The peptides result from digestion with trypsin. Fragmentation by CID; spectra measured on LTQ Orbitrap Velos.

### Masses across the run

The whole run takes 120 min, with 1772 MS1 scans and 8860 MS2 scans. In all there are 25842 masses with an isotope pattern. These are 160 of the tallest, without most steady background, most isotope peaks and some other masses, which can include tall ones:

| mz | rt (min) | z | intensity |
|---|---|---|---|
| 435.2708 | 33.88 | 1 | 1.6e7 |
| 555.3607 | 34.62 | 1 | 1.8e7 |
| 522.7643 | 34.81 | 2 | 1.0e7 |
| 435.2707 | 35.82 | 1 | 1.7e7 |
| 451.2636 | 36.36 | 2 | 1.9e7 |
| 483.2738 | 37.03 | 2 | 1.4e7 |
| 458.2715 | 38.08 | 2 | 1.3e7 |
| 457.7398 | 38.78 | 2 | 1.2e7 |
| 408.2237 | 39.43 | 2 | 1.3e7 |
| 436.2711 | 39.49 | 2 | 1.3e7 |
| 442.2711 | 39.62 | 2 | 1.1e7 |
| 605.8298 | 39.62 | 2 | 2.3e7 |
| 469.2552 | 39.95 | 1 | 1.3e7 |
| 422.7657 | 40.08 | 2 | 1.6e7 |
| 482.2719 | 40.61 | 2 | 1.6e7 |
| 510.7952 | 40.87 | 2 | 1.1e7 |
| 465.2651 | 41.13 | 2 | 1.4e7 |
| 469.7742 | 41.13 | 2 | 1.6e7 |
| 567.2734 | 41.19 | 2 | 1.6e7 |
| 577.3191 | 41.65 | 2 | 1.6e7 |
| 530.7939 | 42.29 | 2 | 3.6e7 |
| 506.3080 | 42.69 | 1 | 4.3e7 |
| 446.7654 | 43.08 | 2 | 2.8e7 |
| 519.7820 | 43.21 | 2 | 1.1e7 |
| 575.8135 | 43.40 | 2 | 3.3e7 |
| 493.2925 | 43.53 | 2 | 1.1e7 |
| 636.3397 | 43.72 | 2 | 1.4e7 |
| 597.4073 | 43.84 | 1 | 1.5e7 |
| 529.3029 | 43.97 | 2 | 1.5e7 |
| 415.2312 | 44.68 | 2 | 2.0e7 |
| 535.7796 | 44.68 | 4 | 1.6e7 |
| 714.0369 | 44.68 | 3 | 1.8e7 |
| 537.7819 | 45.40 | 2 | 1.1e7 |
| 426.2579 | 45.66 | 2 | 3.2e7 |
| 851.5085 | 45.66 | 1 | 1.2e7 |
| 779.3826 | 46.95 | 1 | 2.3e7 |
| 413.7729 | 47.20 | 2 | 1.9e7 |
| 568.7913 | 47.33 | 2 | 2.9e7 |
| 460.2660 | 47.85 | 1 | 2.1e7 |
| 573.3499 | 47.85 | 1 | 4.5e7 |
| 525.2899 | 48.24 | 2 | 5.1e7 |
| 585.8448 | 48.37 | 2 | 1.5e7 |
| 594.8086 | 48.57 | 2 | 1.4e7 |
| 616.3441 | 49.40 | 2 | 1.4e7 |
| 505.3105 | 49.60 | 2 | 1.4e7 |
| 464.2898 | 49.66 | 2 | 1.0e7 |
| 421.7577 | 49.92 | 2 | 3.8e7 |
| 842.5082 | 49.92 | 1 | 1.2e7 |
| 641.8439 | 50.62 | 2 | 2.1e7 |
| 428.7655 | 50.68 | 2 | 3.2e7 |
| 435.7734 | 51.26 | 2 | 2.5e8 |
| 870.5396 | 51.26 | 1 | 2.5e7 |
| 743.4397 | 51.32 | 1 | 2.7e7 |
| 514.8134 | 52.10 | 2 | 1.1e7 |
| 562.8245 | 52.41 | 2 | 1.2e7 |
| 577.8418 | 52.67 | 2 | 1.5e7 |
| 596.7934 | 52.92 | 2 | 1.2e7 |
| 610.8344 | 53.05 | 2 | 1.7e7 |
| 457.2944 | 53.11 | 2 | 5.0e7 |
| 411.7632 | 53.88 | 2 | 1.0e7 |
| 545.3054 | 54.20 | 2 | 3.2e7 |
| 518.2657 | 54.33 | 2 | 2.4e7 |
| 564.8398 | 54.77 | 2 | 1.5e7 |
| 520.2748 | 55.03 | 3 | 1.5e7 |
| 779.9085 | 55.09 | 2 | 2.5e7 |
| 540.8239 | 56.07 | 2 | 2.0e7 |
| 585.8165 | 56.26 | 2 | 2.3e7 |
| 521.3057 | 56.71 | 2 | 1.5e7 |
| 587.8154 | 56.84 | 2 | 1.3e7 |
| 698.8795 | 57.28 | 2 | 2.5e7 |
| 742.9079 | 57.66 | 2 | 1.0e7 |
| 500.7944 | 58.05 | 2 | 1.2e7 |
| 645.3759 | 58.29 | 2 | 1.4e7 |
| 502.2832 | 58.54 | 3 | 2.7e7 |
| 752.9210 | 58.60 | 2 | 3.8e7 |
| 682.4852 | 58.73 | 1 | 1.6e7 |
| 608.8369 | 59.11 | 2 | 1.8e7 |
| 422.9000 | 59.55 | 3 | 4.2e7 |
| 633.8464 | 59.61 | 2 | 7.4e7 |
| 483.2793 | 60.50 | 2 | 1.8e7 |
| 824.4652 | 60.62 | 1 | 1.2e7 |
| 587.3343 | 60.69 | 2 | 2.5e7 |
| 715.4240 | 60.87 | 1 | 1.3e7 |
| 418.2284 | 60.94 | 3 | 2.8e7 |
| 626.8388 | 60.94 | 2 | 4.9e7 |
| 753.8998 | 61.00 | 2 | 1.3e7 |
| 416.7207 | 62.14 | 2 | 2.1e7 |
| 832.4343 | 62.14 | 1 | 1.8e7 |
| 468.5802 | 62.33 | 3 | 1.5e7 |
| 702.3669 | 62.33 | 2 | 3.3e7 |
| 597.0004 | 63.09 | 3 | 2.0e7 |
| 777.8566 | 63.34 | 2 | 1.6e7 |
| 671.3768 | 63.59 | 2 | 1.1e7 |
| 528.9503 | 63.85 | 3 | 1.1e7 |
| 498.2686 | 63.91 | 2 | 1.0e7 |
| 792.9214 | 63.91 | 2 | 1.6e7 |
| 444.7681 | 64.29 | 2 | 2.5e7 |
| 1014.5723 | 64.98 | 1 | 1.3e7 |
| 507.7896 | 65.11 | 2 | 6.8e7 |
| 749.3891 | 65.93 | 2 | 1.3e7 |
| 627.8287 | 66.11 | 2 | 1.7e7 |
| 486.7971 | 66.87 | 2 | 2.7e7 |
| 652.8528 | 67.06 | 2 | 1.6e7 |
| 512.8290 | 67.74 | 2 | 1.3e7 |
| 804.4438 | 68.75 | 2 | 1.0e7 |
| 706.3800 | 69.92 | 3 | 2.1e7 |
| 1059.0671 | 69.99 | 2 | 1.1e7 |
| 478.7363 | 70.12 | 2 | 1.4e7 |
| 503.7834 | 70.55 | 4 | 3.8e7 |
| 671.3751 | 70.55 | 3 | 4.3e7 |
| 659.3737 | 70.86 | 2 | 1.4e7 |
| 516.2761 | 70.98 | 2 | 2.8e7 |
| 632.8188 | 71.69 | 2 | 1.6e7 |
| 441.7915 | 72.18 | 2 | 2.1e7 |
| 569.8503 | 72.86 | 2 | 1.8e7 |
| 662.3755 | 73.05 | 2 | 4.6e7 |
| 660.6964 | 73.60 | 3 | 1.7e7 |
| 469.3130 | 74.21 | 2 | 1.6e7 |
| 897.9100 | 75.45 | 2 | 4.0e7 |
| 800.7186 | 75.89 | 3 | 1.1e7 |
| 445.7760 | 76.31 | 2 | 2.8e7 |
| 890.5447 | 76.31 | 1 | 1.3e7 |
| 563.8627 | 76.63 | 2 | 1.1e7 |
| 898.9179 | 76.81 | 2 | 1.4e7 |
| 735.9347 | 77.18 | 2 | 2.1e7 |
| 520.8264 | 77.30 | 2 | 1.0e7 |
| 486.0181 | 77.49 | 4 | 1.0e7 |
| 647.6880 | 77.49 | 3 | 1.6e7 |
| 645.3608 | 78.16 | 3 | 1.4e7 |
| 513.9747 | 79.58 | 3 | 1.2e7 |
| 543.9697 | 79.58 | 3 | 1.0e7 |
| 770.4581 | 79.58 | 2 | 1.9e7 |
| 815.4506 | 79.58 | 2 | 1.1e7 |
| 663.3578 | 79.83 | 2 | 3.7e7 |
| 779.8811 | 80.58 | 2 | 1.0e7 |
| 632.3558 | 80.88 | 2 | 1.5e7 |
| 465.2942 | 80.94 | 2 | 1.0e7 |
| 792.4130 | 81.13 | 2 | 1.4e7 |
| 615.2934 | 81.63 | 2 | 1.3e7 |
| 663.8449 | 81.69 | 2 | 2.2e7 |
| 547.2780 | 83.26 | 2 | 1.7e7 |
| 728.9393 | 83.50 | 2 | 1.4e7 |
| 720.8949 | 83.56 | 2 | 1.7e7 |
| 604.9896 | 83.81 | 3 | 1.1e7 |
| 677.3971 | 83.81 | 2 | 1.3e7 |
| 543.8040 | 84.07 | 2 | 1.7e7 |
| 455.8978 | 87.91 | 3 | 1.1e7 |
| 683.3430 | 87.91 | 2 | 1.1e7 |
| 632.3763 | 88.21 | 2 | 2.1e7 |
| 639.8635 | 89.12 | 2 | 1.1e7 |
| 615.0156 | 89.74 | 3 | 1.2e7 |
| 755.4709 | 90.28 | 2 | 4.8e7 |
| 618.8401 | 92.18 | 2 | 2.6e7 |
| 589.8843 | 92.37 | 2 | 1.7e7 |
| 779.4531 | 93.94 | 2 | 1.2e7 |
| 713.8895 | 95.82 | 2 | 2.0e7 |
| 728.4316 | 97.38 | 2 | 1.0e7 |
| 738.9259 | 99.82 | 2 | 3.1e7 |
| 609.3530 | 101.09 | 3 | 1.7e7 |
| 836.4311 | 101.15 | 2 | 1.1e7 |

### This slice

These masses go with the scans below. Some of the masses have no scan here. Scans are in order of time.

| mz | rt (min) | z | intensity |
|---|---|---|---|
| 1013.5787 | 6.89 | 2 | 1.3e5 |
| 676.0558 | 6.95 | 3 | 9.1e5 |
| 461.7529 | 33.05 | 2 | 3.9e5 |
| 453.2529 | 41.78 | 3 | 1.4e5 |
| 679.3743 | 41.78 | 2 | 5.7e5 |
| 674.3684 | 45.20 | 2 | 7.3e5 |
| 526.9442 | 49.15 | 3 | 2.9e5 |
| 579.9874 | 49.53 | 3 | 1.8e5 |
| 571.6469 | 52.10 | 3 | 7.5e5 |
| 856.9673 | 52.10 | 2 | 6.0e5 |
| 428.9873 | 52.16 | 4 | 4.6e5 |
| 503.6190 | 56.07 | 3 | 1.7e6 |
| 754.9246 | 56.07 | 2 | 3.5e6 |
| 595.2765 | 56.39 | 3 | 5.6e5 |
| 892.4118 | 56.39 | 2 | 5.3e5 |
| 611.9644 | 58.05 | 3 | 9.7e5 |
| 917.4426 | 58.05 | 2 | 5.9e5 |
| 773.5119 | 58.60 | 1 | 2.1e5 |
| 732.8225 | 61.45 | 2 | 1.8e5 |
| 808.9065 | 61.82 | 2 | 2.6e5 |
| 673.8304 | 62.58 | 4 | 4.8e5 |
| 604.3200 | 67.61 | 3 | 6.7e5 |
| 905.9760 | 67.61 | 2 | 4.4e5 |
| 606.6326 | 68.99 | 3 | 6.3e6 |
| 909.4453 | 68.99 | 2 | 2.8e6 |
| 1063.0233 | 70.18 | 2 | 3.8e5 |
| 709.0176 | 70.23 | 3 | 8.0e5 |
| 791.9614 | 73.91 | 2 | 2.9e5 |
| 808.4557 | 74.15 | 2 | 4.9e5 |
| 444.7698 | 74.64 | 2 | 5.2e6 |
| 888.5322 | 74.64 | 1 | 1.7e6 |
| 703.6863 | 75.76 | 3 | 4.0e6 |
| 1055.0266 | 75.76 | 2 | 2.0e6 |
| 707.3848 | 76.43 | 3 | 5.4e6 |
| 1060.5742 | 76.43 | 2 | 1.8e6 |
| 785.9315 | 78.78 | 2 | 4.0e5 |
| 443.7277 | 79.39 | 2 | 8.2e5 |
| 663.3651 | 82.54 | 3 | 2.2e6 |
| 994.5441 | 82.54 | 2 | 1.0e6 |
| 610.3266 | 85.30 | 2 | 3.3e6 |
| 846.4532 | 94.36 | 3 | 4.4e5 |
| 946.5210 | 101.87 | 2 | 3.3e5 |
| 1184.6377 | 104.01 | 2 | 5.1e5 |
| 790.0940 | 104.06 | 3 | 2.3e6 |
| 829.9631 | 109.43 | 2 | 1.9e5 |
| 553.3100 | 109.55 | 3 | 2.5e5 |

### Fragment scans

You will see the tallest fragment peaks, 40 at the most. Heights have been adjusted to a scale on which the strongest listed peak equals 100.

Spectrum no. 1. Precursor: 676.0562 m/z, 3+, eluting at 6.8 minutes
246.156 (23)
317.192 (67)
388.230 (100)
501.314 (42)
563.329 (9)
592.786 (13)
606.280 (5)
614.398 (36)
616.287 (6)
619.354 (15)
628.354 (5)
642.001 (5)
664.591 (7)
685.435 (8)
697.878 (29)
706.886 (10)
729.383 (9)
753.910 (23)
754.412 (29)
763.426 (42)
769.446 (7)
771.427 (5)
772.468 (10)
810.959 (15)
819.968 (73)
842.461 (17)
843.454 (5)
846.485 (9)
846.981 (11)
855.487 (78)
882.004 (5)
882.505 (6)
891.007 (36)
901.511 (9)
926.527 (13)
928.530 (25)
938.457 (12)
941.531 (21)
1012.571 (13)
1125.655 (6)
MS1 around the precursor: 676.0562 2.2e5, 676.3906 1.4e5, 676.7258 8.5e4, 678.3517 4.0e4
Peak labels: 246.156 y(2), 317.192 y(3), 388.230 y(4), 501.314 y(5), 614.398 y(6), 619.354 y(18)³⁺, 685.435 y(7), 729.383 b(7), 772.468 y(8), 842.461 b(8), 901.511 y(9), 928.530 y(18)²⁺, 941.531 b(9), 1012.571 b(10), 1125.655 b(11)
Match: GISQETLIVALESALLAAAR - 99%

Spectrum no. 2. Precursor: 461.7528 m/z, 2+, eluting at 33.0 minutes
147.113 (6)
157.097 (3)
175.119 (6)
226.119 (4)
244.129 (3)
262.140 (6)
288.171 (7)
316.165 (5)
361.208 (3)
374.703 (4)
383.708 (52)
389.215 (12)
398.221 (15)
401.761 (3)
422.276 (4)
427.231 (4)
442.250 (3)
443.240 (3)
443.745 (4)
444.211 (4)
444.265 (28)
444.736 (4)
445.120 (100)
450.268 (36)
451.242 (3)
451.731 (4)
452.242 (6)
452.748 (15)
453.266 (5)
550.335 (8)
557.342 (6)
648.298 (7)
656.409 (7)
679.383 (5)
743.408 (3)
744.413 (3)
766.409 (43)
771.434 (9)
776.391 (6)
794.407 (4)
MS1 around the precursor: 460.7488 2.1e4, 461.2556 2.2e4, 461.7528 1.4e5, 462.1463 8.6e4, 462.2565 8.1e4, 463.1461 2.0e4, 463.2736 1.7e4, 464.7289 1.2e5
Peak labels: 147.113 y(1), 157.097 b(2), 226.119 b(3)-H2O, 244.129 b(3), 374.703 y(6)-H2O²⁺, 383.708 y(6)²⁺, 422.276 y(3), 444.211 internal VSEQ, 452.748 parent-H2O²⁺, 550.335 y(4), 648.298 b(6), 679.383 y(5), 766.409 y(6), 776.391 b(7)
Match: GVSEQFKK - 99%

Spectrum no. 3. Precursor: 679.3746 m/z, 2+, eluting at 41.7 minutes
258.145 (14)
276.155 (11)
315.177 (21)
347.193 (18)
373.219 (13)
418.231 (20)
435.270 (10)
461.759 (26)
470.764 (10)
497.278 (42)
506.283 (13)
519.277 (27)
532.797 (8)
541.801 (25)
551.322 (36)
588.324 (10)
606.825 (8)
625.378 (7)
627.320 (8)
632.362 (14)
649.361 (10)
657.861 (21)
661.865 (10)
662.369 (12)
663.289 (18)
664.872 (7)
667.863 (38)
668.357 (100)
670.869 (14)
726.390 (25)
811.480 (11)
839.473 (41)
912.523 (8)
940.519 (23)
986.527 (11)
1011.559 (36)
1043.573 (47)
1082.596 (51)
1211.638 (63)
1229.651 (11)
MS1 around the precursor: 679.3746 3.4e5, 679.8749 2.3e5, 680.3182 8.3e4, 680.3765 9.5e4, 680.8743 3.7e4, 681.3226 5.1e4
Peak labels: 258.145 y(2)-H2O, 276.155 y(2), 315.177 b(3), 347.193 y(3), 418.231 y(4), 461.759 b(10)-H2O²⁺, 470.764 b(10)²⁺, 497.278 b(11)-H2O²⁺, 506.283 b(11)²⁺, 519.277 y(5), 532.797 b(12)-H2O²⁺, 541.801 b(12)²⁺, 627.320 b(7), 632.362 y(6), 726.390 b(8), 811.480 a(9), 839.473 b(9), 912.523 a(10), 940.519 b(10), 1011.559 b(11), 1043.573 y(11), 1082.596 b(12), 1211.638 b(13)
Match: SARPSGAVLTAAEK - 99%

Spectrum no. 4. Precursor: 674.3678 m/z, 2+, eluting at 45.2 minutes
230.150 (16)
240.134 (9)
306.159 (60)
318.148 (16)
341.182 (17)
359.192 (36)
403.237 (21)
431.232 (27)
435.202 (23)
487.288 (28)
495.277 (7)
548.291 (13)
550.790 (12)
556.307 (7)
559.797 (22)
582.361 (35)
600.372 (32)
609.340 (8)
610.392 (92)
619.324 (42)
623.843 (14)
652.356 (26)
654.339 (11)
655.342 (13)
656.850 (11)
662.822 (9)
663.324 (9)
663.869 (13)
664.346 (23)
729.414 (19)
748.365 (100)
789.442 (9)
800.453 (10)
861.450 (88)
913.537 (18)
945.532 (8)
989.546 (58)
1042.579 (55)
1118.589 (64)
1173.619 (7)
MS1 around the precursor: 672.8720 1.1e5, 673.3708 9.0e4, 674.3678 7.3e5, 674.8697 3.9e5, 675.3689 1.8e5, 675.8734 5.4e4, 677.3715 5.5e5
Peak labels: 230.150 b(2), 306.159 y(2), 341.182 b(3)-H2O, 359.192 b(3), 431.232 y(7)²⁺, 435.202 y(3), 487.288 b(4), 495.277 y(8)²⁺, 548.291 y(4), 550.790 y(9)-H2O²⁺, 559.797 y(9)²⁺, 582.361 b(5)-H2O, 600.372 b(5), 619.324 y(5), 623.843 y(10)²⁺, 729.414 b(6), 748.365 y(6), 800.453 b(7), 861.450 y(7), 913.537 b(8), 989.546 y(8), 1042.579 b(9), 1118.589 y(9), 1173.619 b(10)
Match: TKEKIEAIQ(deam)MR - 99%

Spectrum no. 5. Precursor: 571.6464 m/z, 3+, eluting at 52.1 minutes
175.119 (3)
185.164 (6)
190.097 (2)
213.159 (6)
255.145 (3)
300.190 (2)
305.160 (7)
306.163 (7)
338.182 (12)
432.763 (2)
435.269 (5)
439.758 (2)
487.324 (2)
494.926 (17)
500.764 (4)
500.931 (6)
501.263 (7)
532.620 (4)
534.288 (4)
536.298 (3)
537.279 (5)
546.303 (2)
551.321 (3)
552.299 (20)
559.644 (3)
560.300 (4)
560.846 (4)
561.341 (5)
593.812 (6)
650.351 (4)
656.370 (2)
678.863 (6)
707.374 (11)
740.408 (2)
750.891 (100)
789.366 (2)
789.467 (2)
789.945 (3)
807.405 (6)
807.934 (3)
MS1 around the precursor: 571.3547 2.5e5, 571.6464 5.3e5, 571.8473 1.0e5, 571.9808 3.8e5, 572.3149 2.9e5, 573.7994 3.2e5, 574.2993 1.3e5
Peak labels: 175.119 y(1), 185.164 a(2), 213.159 b(2), 300.190 b(3), 435.269 y(7)²⁺, 500.931 y(14)³⁺, 501.263 y(14)³⁺+i, 536.298 y(9)²⁺, 593.812 y(10)²⁺, 650.351 y(11)²⁺, 678.863 y(12)²⁺, 707.374 y(13)²⁺, 750.891 y(14)²⁺
Match: VLSGGLDSN(deam)ALQ(deam)RPKR - 98%

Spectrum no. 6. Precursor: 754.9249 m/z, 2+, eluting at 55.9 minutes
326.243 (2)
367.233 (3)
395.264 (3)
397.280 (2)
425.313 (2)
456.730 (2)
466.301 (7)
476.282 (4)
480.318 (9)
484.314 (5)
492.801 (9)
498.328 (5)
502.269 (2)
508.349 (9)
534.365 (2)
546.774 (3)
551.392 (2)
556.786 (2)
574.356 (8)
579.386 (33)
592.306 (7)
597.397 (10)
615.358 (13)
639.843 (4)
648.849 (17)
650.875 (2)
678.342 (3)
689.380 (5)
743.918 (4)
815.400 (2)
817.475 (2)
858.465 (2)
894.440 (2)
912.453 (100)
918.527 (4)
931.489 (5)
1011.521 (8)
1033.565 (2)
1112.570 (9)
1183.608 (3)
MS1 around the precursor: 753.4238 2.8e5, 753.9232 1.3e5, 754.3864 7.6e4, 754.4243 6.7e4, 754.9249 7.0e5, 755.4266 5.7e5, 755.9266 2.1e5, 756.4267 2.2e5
Peak labels: 326.243 b(3), 397.280 b(4), 456.730 y(8)²⁺, 476.282 y(4), 480.318 b(5)-H2O, 498.328 b(5), 556.786 y(10)²⁺, 579.386 b(6)-H2O, 592.306 y(11)²⁺, 597.397 b(6), 639.843 y(12)-H2O²⁺, 648.849 y(12)²⁺, 678.342 y(6), 815.400 y(7), 894.440 y(8)-H2O, 912.453 y(8), 1011.521 y(9), 1033.565 b(10), 1112.570 y(10), 1183.608 y(11)
Match: VILATVPHSDTISR - 99%

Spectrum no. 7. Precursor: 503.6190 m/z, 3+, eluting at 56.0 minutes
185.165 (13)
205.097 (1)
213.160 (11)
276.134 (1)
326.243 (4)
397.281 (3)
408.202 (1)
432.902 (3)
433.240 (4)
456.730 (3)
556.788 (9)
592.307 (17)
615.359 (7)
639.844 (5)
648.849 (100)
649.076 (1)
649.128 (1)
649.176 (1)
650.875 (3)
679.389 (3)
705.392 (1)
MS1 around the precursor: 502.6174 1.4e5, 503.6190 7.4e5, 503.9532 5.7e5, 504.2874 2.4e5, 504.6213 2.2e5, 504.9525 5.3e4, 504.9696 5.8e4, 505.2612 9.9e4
Same neutral mass as scan 6, in a different charge state and at about the same time. Shared peaks include that scan's b(3), b(4), y(8)²⁺, y(10)²⁺, y(11)²⁺ and y(12)²⁺.
Peak labels: 185.165 a(2), 213.160 b(2), 326.243 b(3), 397.281 b(4), 408.202 y(7)²⁺, 432.902 y(12)³⁺, 433.240 y(12)³⁺+i, 456.730 y(8)²⁺, 556.788 y(10)²⁺, 592.307 y(11)²⁺, 639.844 y(12)-H2O²⁺, 648.849 y(12)²⁺, 705.392 y(13)²⁺
Match: VILATVPHSDTISR - 90%

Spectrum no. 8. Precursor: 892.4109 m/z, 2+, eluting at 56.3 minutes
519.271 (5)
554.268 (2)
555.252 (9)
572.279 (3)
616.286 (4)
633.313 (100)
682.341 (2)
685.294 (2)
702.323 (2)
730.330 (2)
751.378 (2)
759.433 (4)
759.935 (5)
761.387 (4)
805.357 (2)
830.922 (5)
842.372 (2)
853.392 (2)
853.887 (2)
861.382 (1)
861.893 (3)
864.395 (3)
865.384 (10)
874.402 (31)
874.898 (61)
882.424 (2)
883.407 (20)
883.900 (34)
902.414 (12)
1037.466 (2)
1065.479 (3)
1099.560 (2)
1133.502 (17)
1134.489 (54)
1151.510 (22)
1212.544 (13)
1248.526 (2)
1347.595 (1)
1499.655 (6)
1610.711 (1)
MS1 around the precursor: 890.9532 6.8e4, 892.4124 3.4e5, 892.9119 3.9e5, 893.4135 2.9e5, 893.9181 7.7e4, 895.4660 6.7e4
Peak labels: 519.271 y(5), 554.268 b(5)-H2O, 555.252 b(5)-NH3, 572.279 b(5), 616.286 y(6)-NH3, 633.313 y(6), 702.323 b(6)-NH3, 730.330 y(7)-H2O, 805.357 y(8), 864.395 b(7)-H2O, 865.384 b(7)-NH3, 883.407 parent-H2O²⁺, 883.900 parent-NH3²⁺, 902.414 y(9), 1065.479 y(10), 1133.502 b(10)-H2O, 1134.489 b(10)-NH3, 1151.510 b(10), 1212.544 y(11), 1248.526 b(11)-NH3, 1347.595 b(12)-NH3, 1499.655 y(14)
Match: QRGTQ(deam)FYPGDNVGMGR - 85%; alternatively other - 15%

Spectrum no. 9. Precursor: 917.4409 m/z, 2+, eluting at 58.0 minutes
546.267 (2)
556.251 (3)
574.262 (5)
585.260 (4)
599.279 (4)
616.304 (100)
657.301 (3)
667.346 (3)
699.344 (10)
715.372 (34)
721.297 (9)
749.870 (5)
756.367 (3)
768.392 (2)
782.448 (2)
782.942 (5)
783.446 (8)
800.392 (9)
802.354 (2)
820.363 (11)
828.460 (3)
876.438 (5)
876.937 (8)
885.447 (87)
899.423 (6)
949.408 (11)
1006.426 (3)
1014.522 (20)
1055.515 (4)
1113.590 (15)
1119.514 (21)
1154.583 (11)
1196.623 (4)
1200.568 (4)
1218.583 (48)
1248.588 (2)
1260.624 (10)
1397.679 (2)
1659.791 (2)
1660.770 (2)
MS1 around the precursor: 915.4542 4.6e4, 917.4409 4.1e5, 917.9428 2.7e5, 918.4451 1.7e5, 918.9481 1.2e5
Peak labels: 546.267 a(5), 556.251 b(5)-H2O, 574.262 b(5), 599.279 y(5)-NH3, 616.304 y(5), 657.301 b(6)-CH4SO, 667.346 y(12)-CH4SO²⁺, 699.344 y(12)²⁺, 715.372 y(6), 721.297 b(6), 749.870 y(13)²⁺, 756.367 b(7)-CH4SO, 768.392 y(14)-CH4SO²⁺, 800.392 y(14)²⁺, 802.354 b(7)-H2O, 820.363 b(7), 828.460 y(7), 885.447 parent-CH4SO²⁺, 949.408 b(8), 1006.426 b(9), 1014.522 y(9), 1055.515 b(10)-CH4SO, 1113.590 y(10), 1119.514 b(10), 1154.583 b(11)-CH4SO, 1196.623 y(11)-CH4SO, 1200.568 b(11)-H2O, 1218.583 b(11), 1260.624 y(11), 1397.679 y(12)
Match: SFTTHM(ox)VEGIVPNTER - 99%

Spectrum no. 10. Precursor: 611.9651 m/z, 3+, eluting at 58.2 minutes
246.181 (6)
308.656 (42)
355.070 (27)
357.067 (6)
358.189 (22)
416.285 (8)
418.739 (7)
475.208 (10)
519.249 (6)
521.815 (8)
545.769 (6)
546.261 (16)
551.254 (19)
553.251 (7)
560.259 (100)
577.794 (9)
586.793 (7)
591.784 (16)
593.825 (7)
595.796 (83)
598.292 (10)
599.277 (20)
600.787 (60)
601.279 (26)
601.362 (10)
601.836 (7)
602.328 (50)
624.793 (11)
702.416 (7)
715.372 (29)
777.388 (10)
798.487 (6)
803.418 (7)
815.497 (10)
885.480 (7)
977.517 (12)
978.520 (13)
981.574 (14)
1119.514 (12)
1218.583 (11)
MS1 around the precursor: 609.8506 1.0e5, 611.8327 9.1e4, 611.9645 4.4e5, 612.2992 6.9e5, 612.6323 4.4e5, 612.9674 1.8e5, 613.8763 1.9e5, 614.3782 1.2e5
Same neutral mass as scan 9, in a different charge state and at about the same time. The peaks in common include that scan's b(10), b(11) and y(6).
Peak labels: 308.656 y(5)²⁺, 358.189 y(6)²⁺, 475.208 b(8)²⁺, 519.249 y(4), 551.254 b(10)-H2O²⁺, 560.259 b(10)²⁺, 598.292 y(5)-H2O, 599.277 y(5)-NH3, 600.787 b(11)-H2O²⁺, 715.372 y(6), 885.480 y(8), 1119.514 b(10), 1218.583 b(11)
Match: SFTTHM(ox)VEGIVPNTER - 90%

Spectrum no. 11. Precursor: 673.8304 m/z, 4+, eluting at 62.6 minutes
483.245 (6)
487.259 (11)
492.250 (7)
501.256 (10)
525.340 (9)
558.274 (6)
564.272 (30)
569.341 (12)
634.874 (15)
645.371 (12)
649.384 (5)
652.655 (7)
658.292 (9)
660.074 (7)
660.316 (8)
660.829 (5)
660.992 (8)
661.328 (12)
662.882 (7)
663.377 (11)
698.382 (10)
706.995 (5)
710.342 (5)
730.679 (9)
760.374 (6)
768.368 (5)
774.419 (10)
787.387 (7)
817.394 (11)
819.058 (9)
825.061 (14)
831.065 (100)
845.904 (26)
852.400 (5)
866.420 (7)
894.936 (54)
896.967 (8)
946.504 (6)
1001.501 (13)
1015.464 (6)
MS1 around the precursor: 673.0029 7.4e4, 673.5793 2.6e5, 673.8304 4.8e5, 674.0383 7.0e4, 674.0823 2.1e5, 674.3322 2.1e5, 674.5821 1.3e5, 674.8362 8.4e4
Peak labels: no ion series assigned
Match: unassigned

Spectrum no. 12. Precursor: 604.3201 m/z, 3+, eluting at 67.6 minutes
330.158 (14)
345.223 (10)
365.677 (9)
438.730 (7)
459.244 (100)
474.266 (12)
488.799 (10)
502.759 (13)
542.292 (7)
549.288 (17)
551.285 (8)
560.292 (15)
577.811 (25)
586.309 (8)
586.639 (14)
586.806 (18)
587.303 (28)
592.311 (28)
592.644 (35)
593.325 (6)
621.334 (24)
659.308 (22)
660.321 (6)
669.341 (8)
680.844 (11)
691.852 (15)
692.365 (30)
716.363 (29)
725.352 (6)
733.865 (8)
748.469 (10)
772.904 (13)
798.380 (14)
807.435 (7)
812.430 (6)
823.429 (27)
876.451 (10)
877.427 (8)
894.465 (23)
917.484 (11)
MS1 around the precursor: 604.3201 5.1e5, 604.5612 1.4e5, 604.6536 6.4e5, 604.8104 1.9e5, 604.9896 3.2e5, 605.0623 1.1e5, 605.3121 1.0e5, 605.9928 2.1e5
Peak labels: 345.223 y(3), 438.730 b(8)-H2O²⁺, 459.244 y(8)²⁺, 474.266 y(4), 502.759 y(9)²⁺, 551.285 b(10)-H2O²⁺, 560.292 b(10)²⁺, 586.806 b(11)-H2O²⁺, 621.334 y(5), 669.341 b(12)²⁺, 692.365 y(6), 725.352 b(13)-NH3²⁺, 733.865 b(13)²⁺, 807.435 b(7), 876.451 b(8)-H2O, 894.465 b(8), 917.484 y(8)
Match: QLVHEVTSPQAFEGLR - 90%

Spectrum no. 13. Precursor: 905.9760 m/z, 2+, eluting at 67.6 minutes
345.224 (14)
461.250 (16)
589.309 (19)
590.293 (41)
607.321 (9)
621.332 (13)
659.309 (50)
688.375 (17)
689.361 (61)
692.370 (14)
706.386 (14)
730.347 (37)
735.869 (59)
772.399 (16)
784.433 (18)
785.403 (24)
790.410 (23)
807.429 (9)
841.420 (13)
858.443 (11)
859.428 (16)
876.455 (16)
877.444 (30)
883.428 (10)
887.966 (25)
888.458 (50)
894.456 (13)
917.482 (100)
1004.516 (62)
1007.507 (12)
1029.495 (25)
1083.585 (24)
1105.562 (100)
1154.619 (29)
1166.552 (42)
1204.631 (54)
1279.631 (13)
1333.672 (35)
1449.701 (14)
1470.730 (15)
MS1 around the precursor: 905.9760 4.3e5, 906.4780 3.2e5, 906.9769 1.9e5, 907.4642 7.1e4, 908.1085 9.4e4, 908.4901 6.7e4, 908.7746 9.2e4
Same neutral mass as scan 12, in a different charge state and at about the same time. Shared peaks include scan 12's b(7), y(3), y(5), y(6) and y(8).
Peak labels: 345.224 y(3), 461.250 b(4)-NH3, 589.309 b(5)-H2O, 590.293 b(5)-NH3, 607.321 b(5), 621.332 y(5), 688.375 b(6)-H2O, 689.361 b(6)-NH3, 692.370 y(6), 706.386 b(6), 735.869 y(13)²⁺, 785.403 y(14)²⁺, 790.410 b(7)-NH3, 807.429 b(7), 876.455 b(8)-H2O, 877.444 b(8)-NH3, 917.482 y(8), 1004.516 y(9), 1105.562 y(10), 1204.631 y(11), 1333.672 y(12), 1449.701 b(13)-NH3, 1470.730 y(13)
Match: QLVHEVTSPQAFEGLR - 99%

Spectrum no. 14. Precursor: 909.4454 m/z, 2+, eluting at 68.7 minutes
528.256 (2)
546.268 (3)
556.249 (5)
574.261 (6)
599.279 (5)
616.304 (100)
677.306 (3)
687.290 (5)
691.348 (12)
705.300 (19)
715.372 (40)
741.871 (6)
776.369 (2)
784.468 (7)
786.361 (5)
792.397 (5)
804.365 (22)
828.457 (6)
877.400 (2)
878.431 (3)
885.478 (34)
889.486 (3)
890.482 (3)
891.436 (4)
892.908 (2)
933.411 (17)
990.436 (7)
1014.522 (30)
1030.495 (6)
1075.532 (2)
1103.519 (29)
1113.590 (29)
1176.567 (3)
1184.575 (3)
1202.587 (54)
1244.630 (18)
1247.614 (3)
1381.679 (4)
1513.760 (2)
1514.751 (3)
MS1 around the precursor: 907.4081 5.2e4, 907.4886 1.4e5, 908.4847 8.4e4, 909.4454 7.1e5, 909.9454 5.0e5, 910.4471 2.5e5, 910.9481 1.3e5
Compared with scan 9, this peptide measures about 15.99 Da lighter. The peaks in common include scan 9's b(5), y(5), y(6), y(7), y(9) and y(10). Shifted by that mass: that scan's b(6) to 705.300, b(7) to 804.365, b(8) to 933.411, b(9) to 990.436, b(10) to 1103.519.
Peak labels: 546.268 a(5), 556.249 b(5)-H2O, 574.261 b(5), 599.279 y(5)-NH3, 616.304 y(5), 677.306 a(6), 687.290 b(6)-H2O, 691.348 y(12)²⁺, 705.300 b(6), 715.372 y(6), 741.871 y(13)²⁺, 786.361 b(7)-H2O, 792.397 y(14)²⁺, 804.365 b(7), 828.457 y(7), 885.478 y(8), 933.411 b(8), 990.436 b(9), 1014.522 y(9), 1103.519 b(10), 1113.590 y(10), 1184.575 b(11)-H2O, 1202.587 b(11), 1244.630 y(11), 1381.679 y(12)
Match: SFTTHMVEGIVPNTER - 99%

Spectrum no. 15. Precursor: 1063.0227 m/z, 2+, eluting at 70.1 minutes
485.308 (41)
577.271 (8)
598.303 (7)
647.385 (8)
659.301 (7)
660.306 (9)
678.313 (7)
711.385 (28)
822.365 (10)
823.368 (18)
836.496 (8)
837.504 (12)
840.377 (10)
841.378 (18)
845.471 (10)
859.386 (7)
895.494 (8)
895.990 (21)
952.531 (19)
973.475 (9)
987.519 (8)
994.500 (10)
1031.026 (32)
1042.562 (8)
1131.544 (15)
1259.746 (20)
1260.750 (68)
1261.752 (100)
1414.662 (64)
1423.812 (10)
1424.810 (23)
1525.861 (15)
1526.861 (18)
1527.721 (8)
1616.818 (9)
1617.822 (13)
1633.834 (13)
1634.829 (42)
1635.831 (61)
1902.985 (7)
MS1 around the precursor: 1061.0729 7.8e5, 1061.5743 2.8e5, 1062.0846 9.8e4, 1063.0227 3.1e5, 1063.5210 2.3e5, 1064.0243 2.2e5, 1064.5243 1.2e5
Peak labels: 577.271 y(5), 598.303 b(5), 647.385 b(6)-CH4SO, 711.385 b(6), 973.475 y(9), 987.519 b(10)-CH4SO, 994.500 b(9), 1031.026 parent-CH4SO²⁺, 1131.544 y(11), 1414.662 y(14)
Match: HVITM(ox)LPGEGTGPEICEAVR - 90%

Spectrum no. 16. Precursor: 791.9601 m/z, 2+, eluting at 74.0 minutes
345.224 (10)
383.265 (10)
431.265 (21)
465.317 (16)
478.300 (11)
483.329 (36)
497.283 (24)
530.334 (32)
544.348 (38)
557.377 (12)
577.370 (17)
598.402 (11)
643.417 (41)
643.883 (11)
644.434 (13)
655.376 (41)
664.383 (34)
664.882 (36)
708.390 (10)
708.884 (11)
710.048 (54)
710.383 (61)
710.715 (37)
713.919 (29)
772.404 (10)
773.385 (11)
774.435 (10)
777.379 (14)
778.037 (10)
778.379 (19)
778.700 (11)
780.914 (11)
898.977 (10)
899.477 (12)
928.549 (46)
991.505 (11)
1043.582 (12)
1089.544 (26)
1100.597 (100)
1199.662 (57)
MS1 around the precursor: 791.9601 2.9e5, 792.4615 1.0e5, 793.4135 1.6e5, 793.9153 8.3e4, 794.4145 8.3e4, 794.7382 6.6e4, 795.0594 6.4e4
Peak labels: 345.224 y(3), 383.265 internal IVGI, 465.317 b(5)-H2O, 483.329 b(5), 557.377 y(5), 655.376 b(7), 664.383 y(12)²⁺, 664.882 y(12)²⁺+i, 713.919 y(13)²⁺, 928.549 y(8), 1043.582 y(9), 1100.597 y(10), 1199.662 y(11)
Match: GVVKVGDEIEIVGIR - 99%

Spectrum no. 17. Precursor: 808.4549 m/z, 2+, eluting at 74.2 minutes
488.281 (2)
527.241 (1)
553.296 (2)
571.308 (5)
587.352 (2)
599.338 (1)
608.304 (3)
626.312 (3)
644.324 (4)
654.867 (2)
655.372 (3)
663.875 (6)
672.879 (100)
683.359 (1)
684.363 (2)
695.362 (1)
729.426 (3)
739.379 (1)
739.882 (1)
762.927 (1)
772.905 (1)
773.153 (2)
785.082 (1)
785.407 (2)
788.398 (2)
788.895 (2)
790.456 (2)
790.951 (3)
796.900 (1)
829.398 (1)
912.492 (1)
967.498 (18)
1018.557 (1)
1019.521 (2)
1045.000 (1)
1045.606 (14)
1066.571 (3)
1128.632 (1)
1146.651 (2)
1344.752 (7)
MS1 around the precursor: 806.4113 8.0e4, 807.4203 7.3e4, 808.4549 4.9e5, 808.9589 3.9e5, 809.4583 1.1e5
Peak labels: 488.281 y(5), 553.296 b(6)-H2O, 571.308 b(6), 587.352 y(6), 663.875 y(13)-H2O²⁺, 672.879 y(13)²⁺, 729.426 y(14)²⁺, 1045.606 y(10), 1128.632 b(11), 1146.651 y(11), 1344.752 y(13)
Match: TGIPTTPTFIVGGQVK - 90%

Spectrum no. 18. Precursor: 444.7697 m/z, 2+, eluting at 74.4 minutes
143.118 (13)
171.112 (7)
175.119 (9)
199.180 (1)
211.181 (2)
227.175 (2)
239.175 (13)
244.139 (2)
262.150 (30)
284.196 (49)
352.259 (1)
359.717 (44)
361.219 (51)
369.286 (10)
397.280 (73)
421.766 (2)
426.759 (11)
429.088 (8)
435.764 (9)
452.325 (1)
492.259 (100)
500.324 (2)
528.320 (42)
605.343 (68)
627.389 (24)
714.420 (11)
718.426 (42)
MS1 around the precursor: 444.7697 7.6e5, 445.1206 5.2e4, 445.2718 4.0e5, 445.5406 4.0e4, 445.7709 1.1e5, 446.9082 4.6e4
Peak labels: 143.118 a(2), 171.112 b(2), 175.119 y(1), 199.180 internal LL-CO, 227.175 internal LL, 244.139 y(2)-H2O, 262.150 y(2), 284.196 b(3), 359.717 y(6)²⁺, 361.219 y(3), 369.286 a(4), 397.280 b(4), 435.764 parent-H2O²⁺, 492.259 y(4), 500.324 a(5), 528.320 b(5), 605.343 y(5), 627.389 b(6), 714.420 b(7), 718.426 y(6)
Match: GLLLMVSR - 99%

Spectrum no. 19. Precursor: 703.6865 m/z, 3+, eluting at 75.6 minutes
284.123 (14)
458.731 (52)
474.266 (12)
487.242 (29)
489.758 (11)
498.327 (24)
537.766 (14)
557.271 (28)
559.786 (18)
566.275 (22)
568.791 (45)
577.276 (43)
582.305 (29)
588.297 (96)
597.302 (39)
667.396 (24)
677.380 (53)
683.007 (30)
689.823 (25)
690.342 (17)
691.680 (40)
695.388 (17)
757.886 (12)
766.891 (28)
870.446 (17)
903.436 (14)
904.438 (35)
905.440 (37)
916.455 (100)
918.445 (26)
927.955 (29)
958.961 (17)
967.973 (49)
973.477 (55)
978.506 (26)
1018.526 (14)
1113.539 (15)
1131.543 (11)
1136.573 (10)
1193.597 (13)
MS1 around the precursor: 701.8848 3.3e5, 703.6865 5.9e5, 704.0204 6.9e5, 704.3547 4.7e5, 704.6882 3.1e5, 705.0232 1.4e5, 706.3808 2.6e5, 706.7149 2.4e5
Against scan 15, the neutral mass is about 15.99 Da lighter. Recurring here: scan 15's y(5), y(9) and y(11). Shifted by that mass: that scan's b(5) to 582.305, b(6) to 695.388, b(9) to 978.506.
Peak labels: 284.123 internal PGE, 458.731 y(8)²⁺, 474.266 y(4), 487.242 y(9)²⁺, 489.758 b(9)²⁺, 537.766 y(10)²⁺, 557.271 y(11)-H2O²⁺, 559.786 b(11)-H2O²⁺, 566.275 y(11)²⁺, 568.791 b(11)²⁺, 577.276 y(5), 582.305 b(5), 588.297 b(12)-H2O²⁺, 597.302 b(12)²⁺, 667.396 a(6), 677.380 b(6)-H2O, 695.388 b(6), 757.886 b(15)-H2O²⁺, 766.891 b(15)²⁺, 916.455 y(8), 927.955 y(18)-H2O²⁺, 958.961 b(19)-H2O²⁺, 967.973 b(19)²⁺, 973.477 y(9), 978.506 b(9), 1113.539 y(11)-H2O, 1131.543 y(11), 1136.573 b(11), 1193.597 b(12)
Match: HVITMLPGEGTGPEICEAVR - 99%

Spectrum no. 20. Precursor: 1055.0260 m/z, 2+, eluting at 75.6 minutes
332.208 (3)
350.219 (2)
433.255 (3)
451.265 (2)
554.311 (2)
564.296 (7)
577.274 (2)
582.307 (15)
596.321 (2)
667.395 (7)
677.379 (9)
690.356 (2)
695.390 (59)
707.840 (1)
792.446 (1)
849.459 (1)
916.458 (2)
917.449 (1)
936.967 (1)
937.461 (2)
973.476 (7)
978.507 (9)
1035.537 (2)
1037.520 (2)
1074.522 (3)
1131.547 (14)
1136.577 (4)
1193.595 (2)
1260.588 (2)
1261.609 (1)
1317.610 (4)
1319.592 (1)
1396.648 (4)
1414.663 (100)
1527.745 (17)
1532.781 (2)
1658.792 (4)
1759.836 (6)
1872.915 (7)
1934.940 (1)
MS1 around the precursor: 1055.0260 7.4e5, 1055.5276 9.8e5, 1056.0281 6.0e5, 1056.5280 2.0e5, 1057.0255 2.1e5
The same neutral mass as scan 19, at another charge and at about the same time. The peaks in common include that scan's b(6), b(9), b(11), b(12), y(5), y(8), y(9) and y(11).
Peak labels: 332.208 b(3)-H2O, 350.219 b(3), 433.255 b(4)-H2O, 451.265 b(4), 554.311 a(5), 564.296 b(5)-H2O, 577.274 y(5), 582.307 b(5), 667.395 a(6), 677.379 b(6)-H2O, 690.356 y(6), 695.390 b(6), 707.840 y(14)²⁺, 792.446 b(7), 849.459 b(8), 916.458 y(8), 936.967 y(18)²⁺, 937.461 y(18)²⁺+i, 973.476 y(9), 978.507 b(9), 1035.537 b(10), 1074.522 y(10), 1131.547 y(11), 1136.577 b(11), 1193.595 b(12), 1260.588 y(12), 1317.610 y(13), 1396.648 y(14)-H2O, 1414.663 y(14), 1527.745 y(15), 1532.781 b(15), 1658.792 y(16), 1759.836 y(17), 1872.915 y(18), 1934.940 b(19)
Match: HVITMLPGEGTGPEICEAVR - 99%

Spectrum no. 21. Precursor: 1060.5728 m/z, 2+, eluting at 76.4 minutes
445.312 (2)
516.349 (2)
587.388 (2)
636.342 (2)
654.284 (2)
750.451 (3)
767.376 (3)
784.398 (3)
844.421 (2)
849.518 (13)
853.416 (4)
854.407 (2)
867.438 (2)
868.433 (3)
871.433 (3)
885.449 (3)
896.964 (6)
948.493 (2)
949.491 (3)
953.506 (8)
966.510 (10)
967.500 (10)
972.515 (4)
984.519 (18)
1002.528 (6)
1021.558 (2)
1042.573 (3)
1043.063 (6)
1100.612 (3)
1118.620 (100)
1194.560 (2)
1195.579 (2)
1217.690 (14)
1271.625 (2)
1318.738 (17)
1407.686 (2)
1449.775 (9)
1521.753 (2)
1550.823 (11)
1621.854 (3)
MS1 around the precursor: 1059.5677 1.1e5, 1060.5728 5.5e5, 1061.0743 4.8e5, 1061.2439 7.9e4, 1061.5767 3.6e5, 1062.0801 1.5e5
Peak labels: 445.312 y(4), 516.349 y(5), 587.388 y(6), 750.451 y(7), 784.398 b(8)-H2O, 849.518 y(8), 885.449 b(9)-H2O, 896.964 y(18)²⁺, 953.506 y(19)²⁺, 984.519 b(10)-H2O, 1002.528 b(10), 1021.558 y(10), 1100.612 y(11)-H2O, 1118.620 y(11), 1217.690 y(12), 1271.625 b(13), 1318.738 y(13), 1449.775 y(14), 1550.823 y(15), 1621.854 y(16)
Match: LTIGNATMTVPGDVYAAGLKK - 99%

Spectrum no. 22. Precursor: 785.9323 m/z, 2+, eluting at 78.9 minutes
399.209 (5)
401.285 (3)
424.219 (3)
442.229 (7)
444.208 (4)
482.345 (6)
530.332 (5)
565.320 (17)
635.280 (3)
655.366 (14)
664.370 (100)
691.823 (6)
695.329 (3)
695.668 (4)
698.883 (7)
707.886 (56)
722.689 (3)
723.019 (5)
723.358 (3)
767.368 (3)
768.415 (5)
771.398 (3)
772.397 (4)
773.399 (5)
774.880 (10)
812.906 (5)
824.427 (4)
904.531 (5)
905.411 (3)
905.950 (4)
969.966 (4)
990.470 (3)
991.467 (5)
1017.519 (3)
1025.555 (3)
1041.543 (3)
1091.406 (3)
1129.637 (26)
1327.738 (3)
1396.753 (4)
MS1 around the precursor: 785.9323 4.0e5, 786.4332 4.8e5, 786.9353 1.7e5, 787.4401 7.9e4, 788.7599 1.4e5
Peak labels: 401.285 y(3), 424.219 b(5)-H2O, 442.229 b(5), 530.332 y(4), 565.320 y(10)²⁺, 655.366 y(12)-H2O²⁺, 664.370 y(12)²⁺, 698.883 y(13)-H2O²⁺, 707.886 y(13)²⁺, 904.531 y(8), 1041.543 b(11), 1129.637 y(10), 1327.738 y(12), 1396.753 b(14)
Match: GVSPTPQGGFIEIIR - 99%

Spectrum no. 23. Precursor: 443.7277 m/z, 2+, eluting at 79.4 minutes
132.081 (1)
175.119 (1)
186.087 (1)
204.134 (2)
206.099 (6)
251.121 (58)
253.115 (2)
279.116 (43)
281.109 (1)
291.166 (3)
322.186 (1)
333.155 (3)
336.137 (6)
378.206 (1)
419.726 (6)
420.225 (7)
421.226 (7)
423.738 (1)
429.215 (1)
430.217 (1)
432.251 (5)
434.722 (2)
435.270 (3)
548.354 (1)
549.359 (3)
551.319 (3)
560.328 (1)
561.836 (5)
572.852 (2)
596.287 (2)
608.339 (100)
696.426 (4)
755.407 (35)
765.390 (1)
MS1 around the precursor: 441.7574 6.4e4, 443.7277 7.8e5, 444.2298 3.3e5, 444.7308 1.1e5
Peak labels: 204.134 y(2), 251.121 a(2), 279.116 b(2), 291.166 y(3), 336.137 b(3), 378.206 y(7)²⁺, 420.225 y(4)-H2O, 434.722 parent-H2O²⁺, 551.319 y(5), 596.287 b(5), 608.339 y(6), 755.407 y(7)
Match: MFGLFSGK - 99%

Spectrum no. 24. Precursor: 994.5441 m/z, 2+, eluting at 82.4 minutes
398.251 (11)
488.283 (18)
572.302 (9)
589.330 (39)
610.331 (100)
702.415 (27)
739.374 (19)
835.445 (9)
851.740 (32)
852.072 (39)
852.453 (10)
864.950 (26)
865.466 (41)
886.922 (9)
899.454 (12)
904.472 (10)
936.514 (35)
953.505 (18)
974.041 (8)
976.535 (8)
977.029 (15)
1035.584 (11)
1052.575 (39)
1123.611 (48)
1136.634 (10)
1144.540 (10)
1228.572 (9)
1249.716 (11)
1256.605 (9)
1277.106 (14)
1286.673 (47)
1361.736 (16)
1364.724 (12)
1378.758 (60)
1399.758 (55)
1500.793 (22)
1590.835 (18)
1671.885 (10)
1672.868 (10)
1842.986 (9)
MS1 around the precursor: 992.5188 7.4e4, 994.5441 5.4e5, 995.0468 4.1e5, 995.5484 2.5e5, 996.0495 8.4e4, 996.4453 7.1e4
Peak labels: 398.251 b(4), 488.283 y(5), 572.302 y(6)-NH3, 589.330 y(6), 610.331 b(6), 702.415 y(7), 739.374 b(7), 852.453 b(8), 864.950 b(17)²⁺, 936.514 y(9), 953.505 b(9), 1035.584 y(10), 1052.575 b(10), 1123.611 b(11), 1136.634 y(11), 1249.716 y(12), 1286.673 b(12), 1361.736 y(13)-NH3, 1378.758 y(13), 1399.758 b(13), 1500.793 b(14), 1590.835 y(15), 1842.986 y(17)-NH3
Match: GAIRPDELTVAYITGNGLK - 99%

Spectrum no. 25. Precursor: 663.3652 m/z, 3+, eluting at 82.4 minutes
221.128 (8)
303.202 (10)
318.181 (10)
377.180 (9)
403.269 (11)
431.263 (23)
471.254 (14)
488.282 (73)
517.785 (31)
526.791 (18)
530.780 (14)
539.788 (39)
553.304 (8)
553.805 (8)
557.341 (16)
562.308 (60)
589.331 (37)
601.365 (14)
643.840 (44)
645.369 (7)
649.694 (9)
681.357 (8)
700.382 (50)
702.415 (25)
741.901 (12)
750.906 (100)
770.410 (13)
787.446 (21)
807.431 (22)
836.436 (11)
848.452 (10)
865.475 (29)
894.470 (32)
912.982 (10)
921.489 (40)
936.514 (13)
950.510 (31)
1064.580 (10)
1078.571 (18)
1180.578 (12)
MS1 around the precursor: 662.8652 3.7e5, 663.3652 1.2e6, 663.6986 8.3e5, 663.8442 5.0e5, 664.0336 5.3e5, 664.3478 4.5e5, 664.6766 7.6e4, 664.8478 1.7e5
Same neutral mass as scan 24, at another charge and at about the same time. The peaks in common include scan 24's y(5), y(6), y(7) and y(9).
Peak labels: 431.263 y(4), 471.254 y(5)-NH3, 488.282 y(5), 517.785 b(10)-H2O²⁺, 526.791 b(10)²⁺, 553.304 b(11)-H2O²⁺, 553.805 b(11)-H2O²⁺+i, 562.308 b(11)²⁺, 589.331 y(6), 643.840 b(12)²⁺, 700.382 b(13)²⁺, 702.415 y(7), 741.901 b(14)-H2O²⁺, 750.906 b(14)²⁺, 770.410 b(15)-H2O²⁺, 836.436 b(16)²⁺, 848.452 y(8)-NH3, 865.475 y(8), 912.982 b(18)-NH3²⁺, 921.489 b(18)²⁺, 936.514 y(9)
Match: GAIRPDELTVAYITGNGLK - 90%

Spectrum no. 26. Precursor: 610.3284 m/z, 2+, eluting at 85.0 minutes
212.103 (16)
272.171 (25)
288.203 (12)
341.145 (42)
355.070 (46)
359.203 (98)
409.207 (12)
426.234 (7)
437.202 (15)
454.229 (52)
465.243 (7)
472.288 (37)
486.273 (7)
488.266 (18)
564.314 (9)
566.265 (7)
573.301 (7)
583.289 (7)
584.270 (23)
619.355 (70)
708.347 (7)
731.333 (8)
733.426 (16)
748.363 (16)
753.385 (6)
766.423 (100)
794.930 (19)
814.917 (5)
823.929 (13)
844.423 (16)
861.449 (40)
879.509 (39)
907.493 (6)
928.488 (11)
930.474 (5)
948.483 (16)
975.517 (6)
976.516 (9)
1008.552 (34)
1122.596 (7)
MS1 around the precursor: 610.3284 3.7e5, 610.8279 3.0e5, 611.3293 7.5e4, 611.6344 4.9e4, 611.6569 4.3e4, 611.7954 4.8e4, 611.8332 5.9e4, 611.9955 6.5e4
Peak labels: 212.103 b(2), 272.171 y(2), 341.145 b(3), 359.203 y(3), 426.234 a(4), 437.202 b(4)-NH3, 454.229 b(4), 472.288 y(4), 583.289 b(5)-H2O, 584.270 b(5)-NH3, 619.355 y(5), 731.333 b(6)-NH3, 748.363 b(6), 766.423 y(6), 844.423 b(7)-NH3, 861.449 b(7), 879.509 y(7), 930.474 b(8)-H2O, 948.483 b(8), 1008.552 y(8), 1122.596 y(9)
Match: PNELFFLSPR - 98%

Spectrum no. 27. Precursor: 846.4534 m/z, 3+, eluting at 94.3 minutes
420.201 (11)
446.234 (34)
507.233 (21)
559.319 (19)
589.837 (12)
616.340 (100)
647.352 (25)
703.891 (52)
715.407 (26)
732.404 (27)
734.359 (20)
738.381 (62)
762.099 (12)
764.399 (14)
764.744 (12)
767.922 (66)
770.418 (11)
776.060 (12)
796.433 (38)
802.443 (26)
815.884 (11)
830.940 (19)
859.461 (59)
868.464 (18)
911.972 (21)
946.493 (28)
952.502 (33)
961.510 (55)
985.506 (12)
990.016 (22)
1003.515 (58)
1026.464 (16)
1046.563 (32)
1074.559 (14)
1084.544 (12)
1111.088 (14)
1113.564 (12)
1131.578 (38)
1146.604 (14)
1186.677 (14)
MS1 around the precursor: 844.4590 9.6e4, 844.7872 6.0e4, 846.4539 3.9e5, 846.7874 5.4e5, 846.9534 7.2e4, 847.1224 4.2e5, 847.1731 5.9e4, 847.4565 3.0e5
Peak labels: 446.234 y(4), 559.319 y(5), 589.837 b(10)²⁺, 616.340 y(6), 647.352 b(11)²⁺, 703.891 b(12)²⁺, 715.407 y(7), 732.404 b(13)²⁺, 767.922 b(14)²⁺, 770.418 y(23)³⁺, 796.433 b(15)²⁺, 802.443 y(8), 830.940 b(16)-H2O²⁺, 859.461 y(9), 868.464 b(17)²⁺, 911.972 b(18)²⁺, 946.493 y(10), 952.502 b(19)-H2O²⁺, 961.510 b(19)²⁺, 985.506 y(11)-H2O, 990.016 b(20)²⁺, 1003.515 y(11), 1046.563 b(21)²⁺, 1074.559 y(12), 1111.088 b(22)²⁺, 1113.564 y(13)-H2O, 1131.578 y(13), 1146.604 b(23)²⁺
Match: LDLRPGQVLWDIGAGSGSVGIEAAR - 99%

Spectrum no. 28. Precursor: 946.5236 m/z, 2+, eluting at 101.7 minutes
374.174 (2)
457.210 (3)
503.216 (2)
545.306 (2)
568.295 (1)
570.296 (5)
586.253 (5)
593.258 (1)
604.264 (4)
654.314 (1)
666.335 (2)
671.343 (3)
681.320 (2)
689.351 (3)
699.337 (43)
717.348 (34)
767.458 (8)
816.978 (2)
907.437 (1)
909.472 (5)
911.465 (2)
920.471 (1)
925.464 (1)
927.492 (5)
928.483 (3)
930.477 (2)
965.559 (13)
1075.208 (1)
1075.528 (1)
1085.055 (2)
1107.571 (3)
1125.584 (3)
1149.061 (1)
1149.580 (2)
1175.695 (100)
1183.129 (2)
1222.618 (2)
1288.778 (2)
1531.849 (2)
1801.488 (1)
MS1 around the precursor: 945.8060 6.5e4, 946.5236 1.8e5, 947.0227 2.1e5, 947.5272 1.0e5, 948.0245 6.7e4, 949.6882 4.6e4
Peak labels: 374.174 b(3), 503.216 b(4), 586.253 b(5)-H2O, 604.264 b(5), 689.351 a(6), 699.337 b(6)-H2O, 717.348 b(6), 767.458 y(6), 909.472 b(8)-H2O, 927.492 b(8), 965.559 y(8), 1107.571 b(10)-H2O, 1125.584 b(10), 1175.695 y(10), 1288.778 y(11), 1531.849 b(14)
Match: MEIQ(deam)TIPLPTPPLVWR - 98%

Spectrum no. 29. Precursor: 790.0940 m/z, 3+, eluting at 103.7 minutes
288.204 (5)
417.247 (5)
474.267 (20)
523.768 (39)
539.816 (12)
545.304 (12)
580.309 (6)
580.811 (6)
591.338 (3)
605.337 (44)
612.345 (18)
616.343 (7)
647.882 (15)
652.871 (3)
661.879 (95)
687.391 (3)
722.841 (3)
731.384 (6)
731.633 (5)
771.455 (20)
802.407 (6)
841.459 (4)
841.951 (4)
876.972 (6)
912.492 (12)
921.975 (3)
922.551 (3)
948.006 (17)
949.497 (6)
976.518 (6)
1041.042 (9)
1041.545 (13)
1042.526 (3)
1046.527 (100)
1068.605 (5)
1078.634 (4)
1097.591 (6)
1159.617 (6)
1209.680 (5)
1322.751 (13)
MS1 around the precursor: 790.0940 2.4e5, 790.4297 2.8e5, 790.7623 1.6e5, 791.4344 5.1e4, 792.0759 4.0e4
Peak labels: 288.204 y(2), 417.247 y(3), 474.267 y(4), 523.768 y(10)²⁺, 539.816 b(10)²⁺, 545.304 y(5), 580.309 y(11)²⁺, 580.811 y(11)²⁺+i, 605.337 b(11)²⁺, 616.343 y(6), 652.871 b(12)-H2O²⁺, 661.879 b(12)²⁺, 802.407 y(8), 841.459 b(15)²⁺, 876.972 b(16)²⁺, 912.492 b(17)²⁺, 948.006 b(18)²⁺, 976.518 b(19)²⁺, 1041.042 b(20)²⁺, 1041.545 b(20)²⁺+i, 1046.527 y(10), 1078.634 b(10), 1097.591 b(21)²⁺, 1159.617 y(11), 1322.751 b(12)
Match: IRVPIDLAAEMLPFDAAAGEIR - 99%

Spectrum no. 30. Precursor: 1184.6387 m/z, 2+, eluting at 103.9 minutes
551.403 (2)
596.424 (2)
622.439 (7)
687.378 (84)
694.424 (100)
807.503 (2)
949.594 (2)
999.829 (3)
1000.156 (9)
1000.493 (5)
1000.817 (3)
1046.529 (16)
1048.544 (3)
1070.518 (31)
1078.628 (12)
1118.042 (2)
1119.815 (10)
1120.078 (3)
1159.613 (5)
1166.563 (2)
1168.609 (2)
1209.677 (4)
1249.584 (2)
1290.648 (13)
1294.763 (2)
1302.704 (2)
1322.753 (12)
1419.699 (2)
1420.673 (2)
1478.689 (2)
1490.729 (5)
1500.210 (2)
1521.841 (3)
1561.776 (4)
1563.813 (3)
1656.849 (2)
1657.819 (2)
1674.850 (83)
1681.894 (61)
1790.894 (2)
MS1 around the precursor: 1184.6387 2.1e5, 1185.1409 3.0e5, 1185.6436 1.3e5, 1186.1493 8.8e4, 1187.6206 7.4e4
Same neutral mass as scan 29, in a different charge state and at about the same time. Shared peaks include scan 29's b(10), b(12), y(10) and y(11).
Peak labels: 687.378 y(7), 694.424 b(6), 807.503 b(7), 949.594 b(9), 1046.529 y(10), 1078.628 b(10), 1159.613 y(11), 1209.677 b(11), 1290.648 y(12), 1294.763 a(12), 1322.753 b(12), 1419.699 y(13), 1490.729 y(14), 1561.776 y(15), 1656.849 y(16)-H2O, 1657.819 y(16)-NH3, 1674.850 y(16), 1681.894 b(15)
Match: IRVPIDLAAEMLPFDAAAGEIR - 90%

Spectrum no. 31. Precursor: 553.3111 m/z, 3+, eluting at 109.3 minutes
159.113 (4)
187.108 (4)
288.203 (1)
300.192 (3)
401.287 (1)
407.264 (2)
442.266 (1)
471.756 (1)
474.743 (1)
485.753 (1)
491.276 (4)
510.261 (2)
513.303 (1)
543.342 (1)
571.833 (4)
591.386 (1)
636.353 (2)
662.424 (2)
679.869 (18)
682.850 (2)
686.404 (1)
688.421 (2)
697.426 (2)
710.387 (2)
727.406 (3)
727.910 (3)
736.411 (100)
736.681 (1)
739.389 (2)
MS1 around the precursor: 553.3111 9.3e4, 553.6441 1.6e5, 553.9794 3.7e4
Peak labels: 159.113 a(2), 187.108 b(2), 300.192 b(3), 485.753 b(9)²⁺, 491.276 y(13)³⁺, 571.833 y(10)²⁺, 636.353 y(11)²⁺, 679.869 y(12)²⁺, 688.421 y(6), 727.406 y(13)-H2O²⁺, 727.910 y(13)-H2O²⁺+i, 736.411 y(13)²⁺
Match: SVLSEFHGIITDLVK - 90%

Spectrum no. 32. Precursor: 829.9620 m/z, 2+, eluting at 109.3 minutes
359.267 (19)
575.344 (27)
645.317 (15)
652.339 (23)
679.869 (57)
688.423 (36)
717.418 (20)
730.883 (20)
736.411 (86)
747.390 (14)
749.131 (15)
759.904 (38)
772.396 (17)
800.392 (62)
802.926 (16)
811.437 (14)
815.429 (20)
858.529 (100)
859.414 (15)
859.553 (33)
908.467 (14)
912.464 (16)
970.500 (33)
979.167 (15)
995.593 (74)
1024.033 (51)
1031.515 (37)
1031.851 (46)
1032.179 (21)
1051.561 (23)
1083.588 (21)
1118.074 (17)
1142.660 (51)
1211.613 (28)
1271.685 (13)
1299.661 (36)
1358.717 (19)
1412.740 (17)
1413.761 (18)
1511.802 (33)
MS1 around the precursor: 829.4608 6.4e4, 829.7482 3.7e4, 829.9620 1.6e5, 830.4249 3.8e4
Peak labels: 359.267 y(3), 575.344 y(5), 645.317 b(6)-H2O, 679.869 y(12)²⁺, 688.423 y(6), 736.411 y(13)²⁺, 747.390 b(14)-H2O²⁺, 772.396 a(7), 800.392 b(7), 858.529 y(8), 970.500 b(9), 995.593 y(9), 1083.588 b(10), 1142.660 y(10), 1271.685 y(11), 1299.661 b(12), 1358.717 y(12), 1412.740 b(13), 1511.802 b(14)
Match: SVLSEFHGIITDLVK at M+1 - 99%

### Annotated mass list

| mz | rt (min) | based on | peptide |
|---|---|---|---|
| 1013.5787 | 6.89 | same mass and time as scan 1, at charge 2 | GISQETLIVALESALLAAAR |
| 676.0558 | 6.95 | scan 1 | GISQETLIVALESALLAAAR |
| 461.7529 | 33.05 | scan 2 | GVSEQFKK |
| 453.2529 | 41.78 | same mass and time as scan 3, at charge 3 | SARPSGAVLTAAEK |
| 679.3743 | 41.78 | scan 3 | SARPSGAVLTAAEK |
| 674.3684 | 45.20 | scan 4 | TKEKIEAIQ(deam)MR |
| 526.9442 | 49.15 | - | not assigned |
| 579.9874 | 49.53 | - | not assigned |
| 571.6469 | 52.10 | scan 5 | VLSGGLDSN(deam)ALQ(deam)RPKR |
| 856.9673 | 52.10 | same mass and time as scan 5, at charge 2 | VLSGGLDSN(deam)ALQ(deam)RPKR |
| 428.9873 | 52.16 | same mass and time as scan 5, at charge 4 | VLSGGLDSN(deam)ALQ(deam)RPKR |
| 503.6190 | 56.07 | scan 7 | VILATVPHSDTISR |
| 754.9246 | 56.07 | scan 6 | VILATVPHSDTISR |
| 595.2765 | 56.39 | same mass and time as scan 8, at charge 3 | QRGTQ(deam)FYPGDNVGMGR |
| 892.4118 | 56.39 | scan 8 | QRGTQ(deam)FYPGDNVGMGR |
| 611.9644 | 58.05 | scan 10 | SFTTHM(ox)VEGIVPNTER |
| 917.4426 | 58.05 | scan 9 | SFTTHM(ox)VEGIVPNTER |
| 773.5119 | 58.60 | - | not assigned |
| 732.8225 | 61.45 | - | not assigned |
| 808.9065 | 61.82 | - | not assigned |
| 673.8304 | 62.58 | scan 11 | not assigned |
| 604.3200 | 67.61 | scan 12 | QLVHEVTSPQAFEGLR |
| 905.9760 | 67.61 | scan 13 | QLVHEVTSPQAFEGLR |
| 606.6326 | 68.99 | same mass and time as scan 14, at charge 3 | SFTTHMVEGIVPNTER |
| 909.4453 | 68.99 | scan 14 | SFTTHMVEGIVPNTER |
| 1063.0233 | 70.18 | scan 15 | HVITM(ox)LPGEGTGPEICEAVR |
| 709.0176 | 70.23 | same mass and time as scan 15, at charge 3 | HVITM(ox)LPGEGTGPEICEAVR |
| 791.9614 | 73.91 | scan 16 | GVVKVGDEIEIVGIR |
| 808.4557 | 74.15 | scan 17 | TGIPTTPTFIVGGQVK |
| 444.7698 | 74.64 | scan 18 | GLLLMVSR |
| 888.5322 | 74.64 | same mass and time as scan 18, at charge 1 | GLLLMVSR |
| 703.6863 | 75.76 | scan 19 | HVITMLPGEGTGPEICEAVR |
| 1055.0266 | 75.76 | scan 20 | HVITMLPGEGTGPEICEAVR |
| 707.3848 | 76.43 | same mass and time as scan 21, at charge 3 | LTIGNATMTVPGDVYAAGLKK |
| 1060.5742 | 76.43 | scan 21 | LTIGNATMTVPGDVYAAGLKK |
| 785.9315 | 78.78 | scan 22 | GVSPTPQGGFIEIIR |
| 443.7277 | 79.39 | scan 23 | MFGLFSGK |
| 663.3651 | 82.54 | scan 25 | GAIRPDELTVAYITGNGLK |
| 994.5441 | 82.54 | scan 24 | GAIRPDELTVAYITGNGLK |
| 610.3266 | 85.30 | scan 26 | PNELFFLSPR |
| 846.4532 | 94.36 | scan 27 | LDLRPGQVLWDIGAGSGSVGIEAAR |
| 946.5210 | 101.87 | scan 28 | MEIQ(deam)TIPLPTPPLVWR |
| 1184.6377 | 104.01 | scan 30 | IRVPIDLAAEMLPFDAAAGEIR |
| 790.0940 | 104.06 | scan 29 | IRVPIDLAAEMLPFDAAAGEIR |
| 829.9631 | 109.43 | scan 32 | SVLSEFHGIITDLVK at M+1 |
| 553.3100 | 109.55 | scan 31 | SVLSEFHGIITDLVK |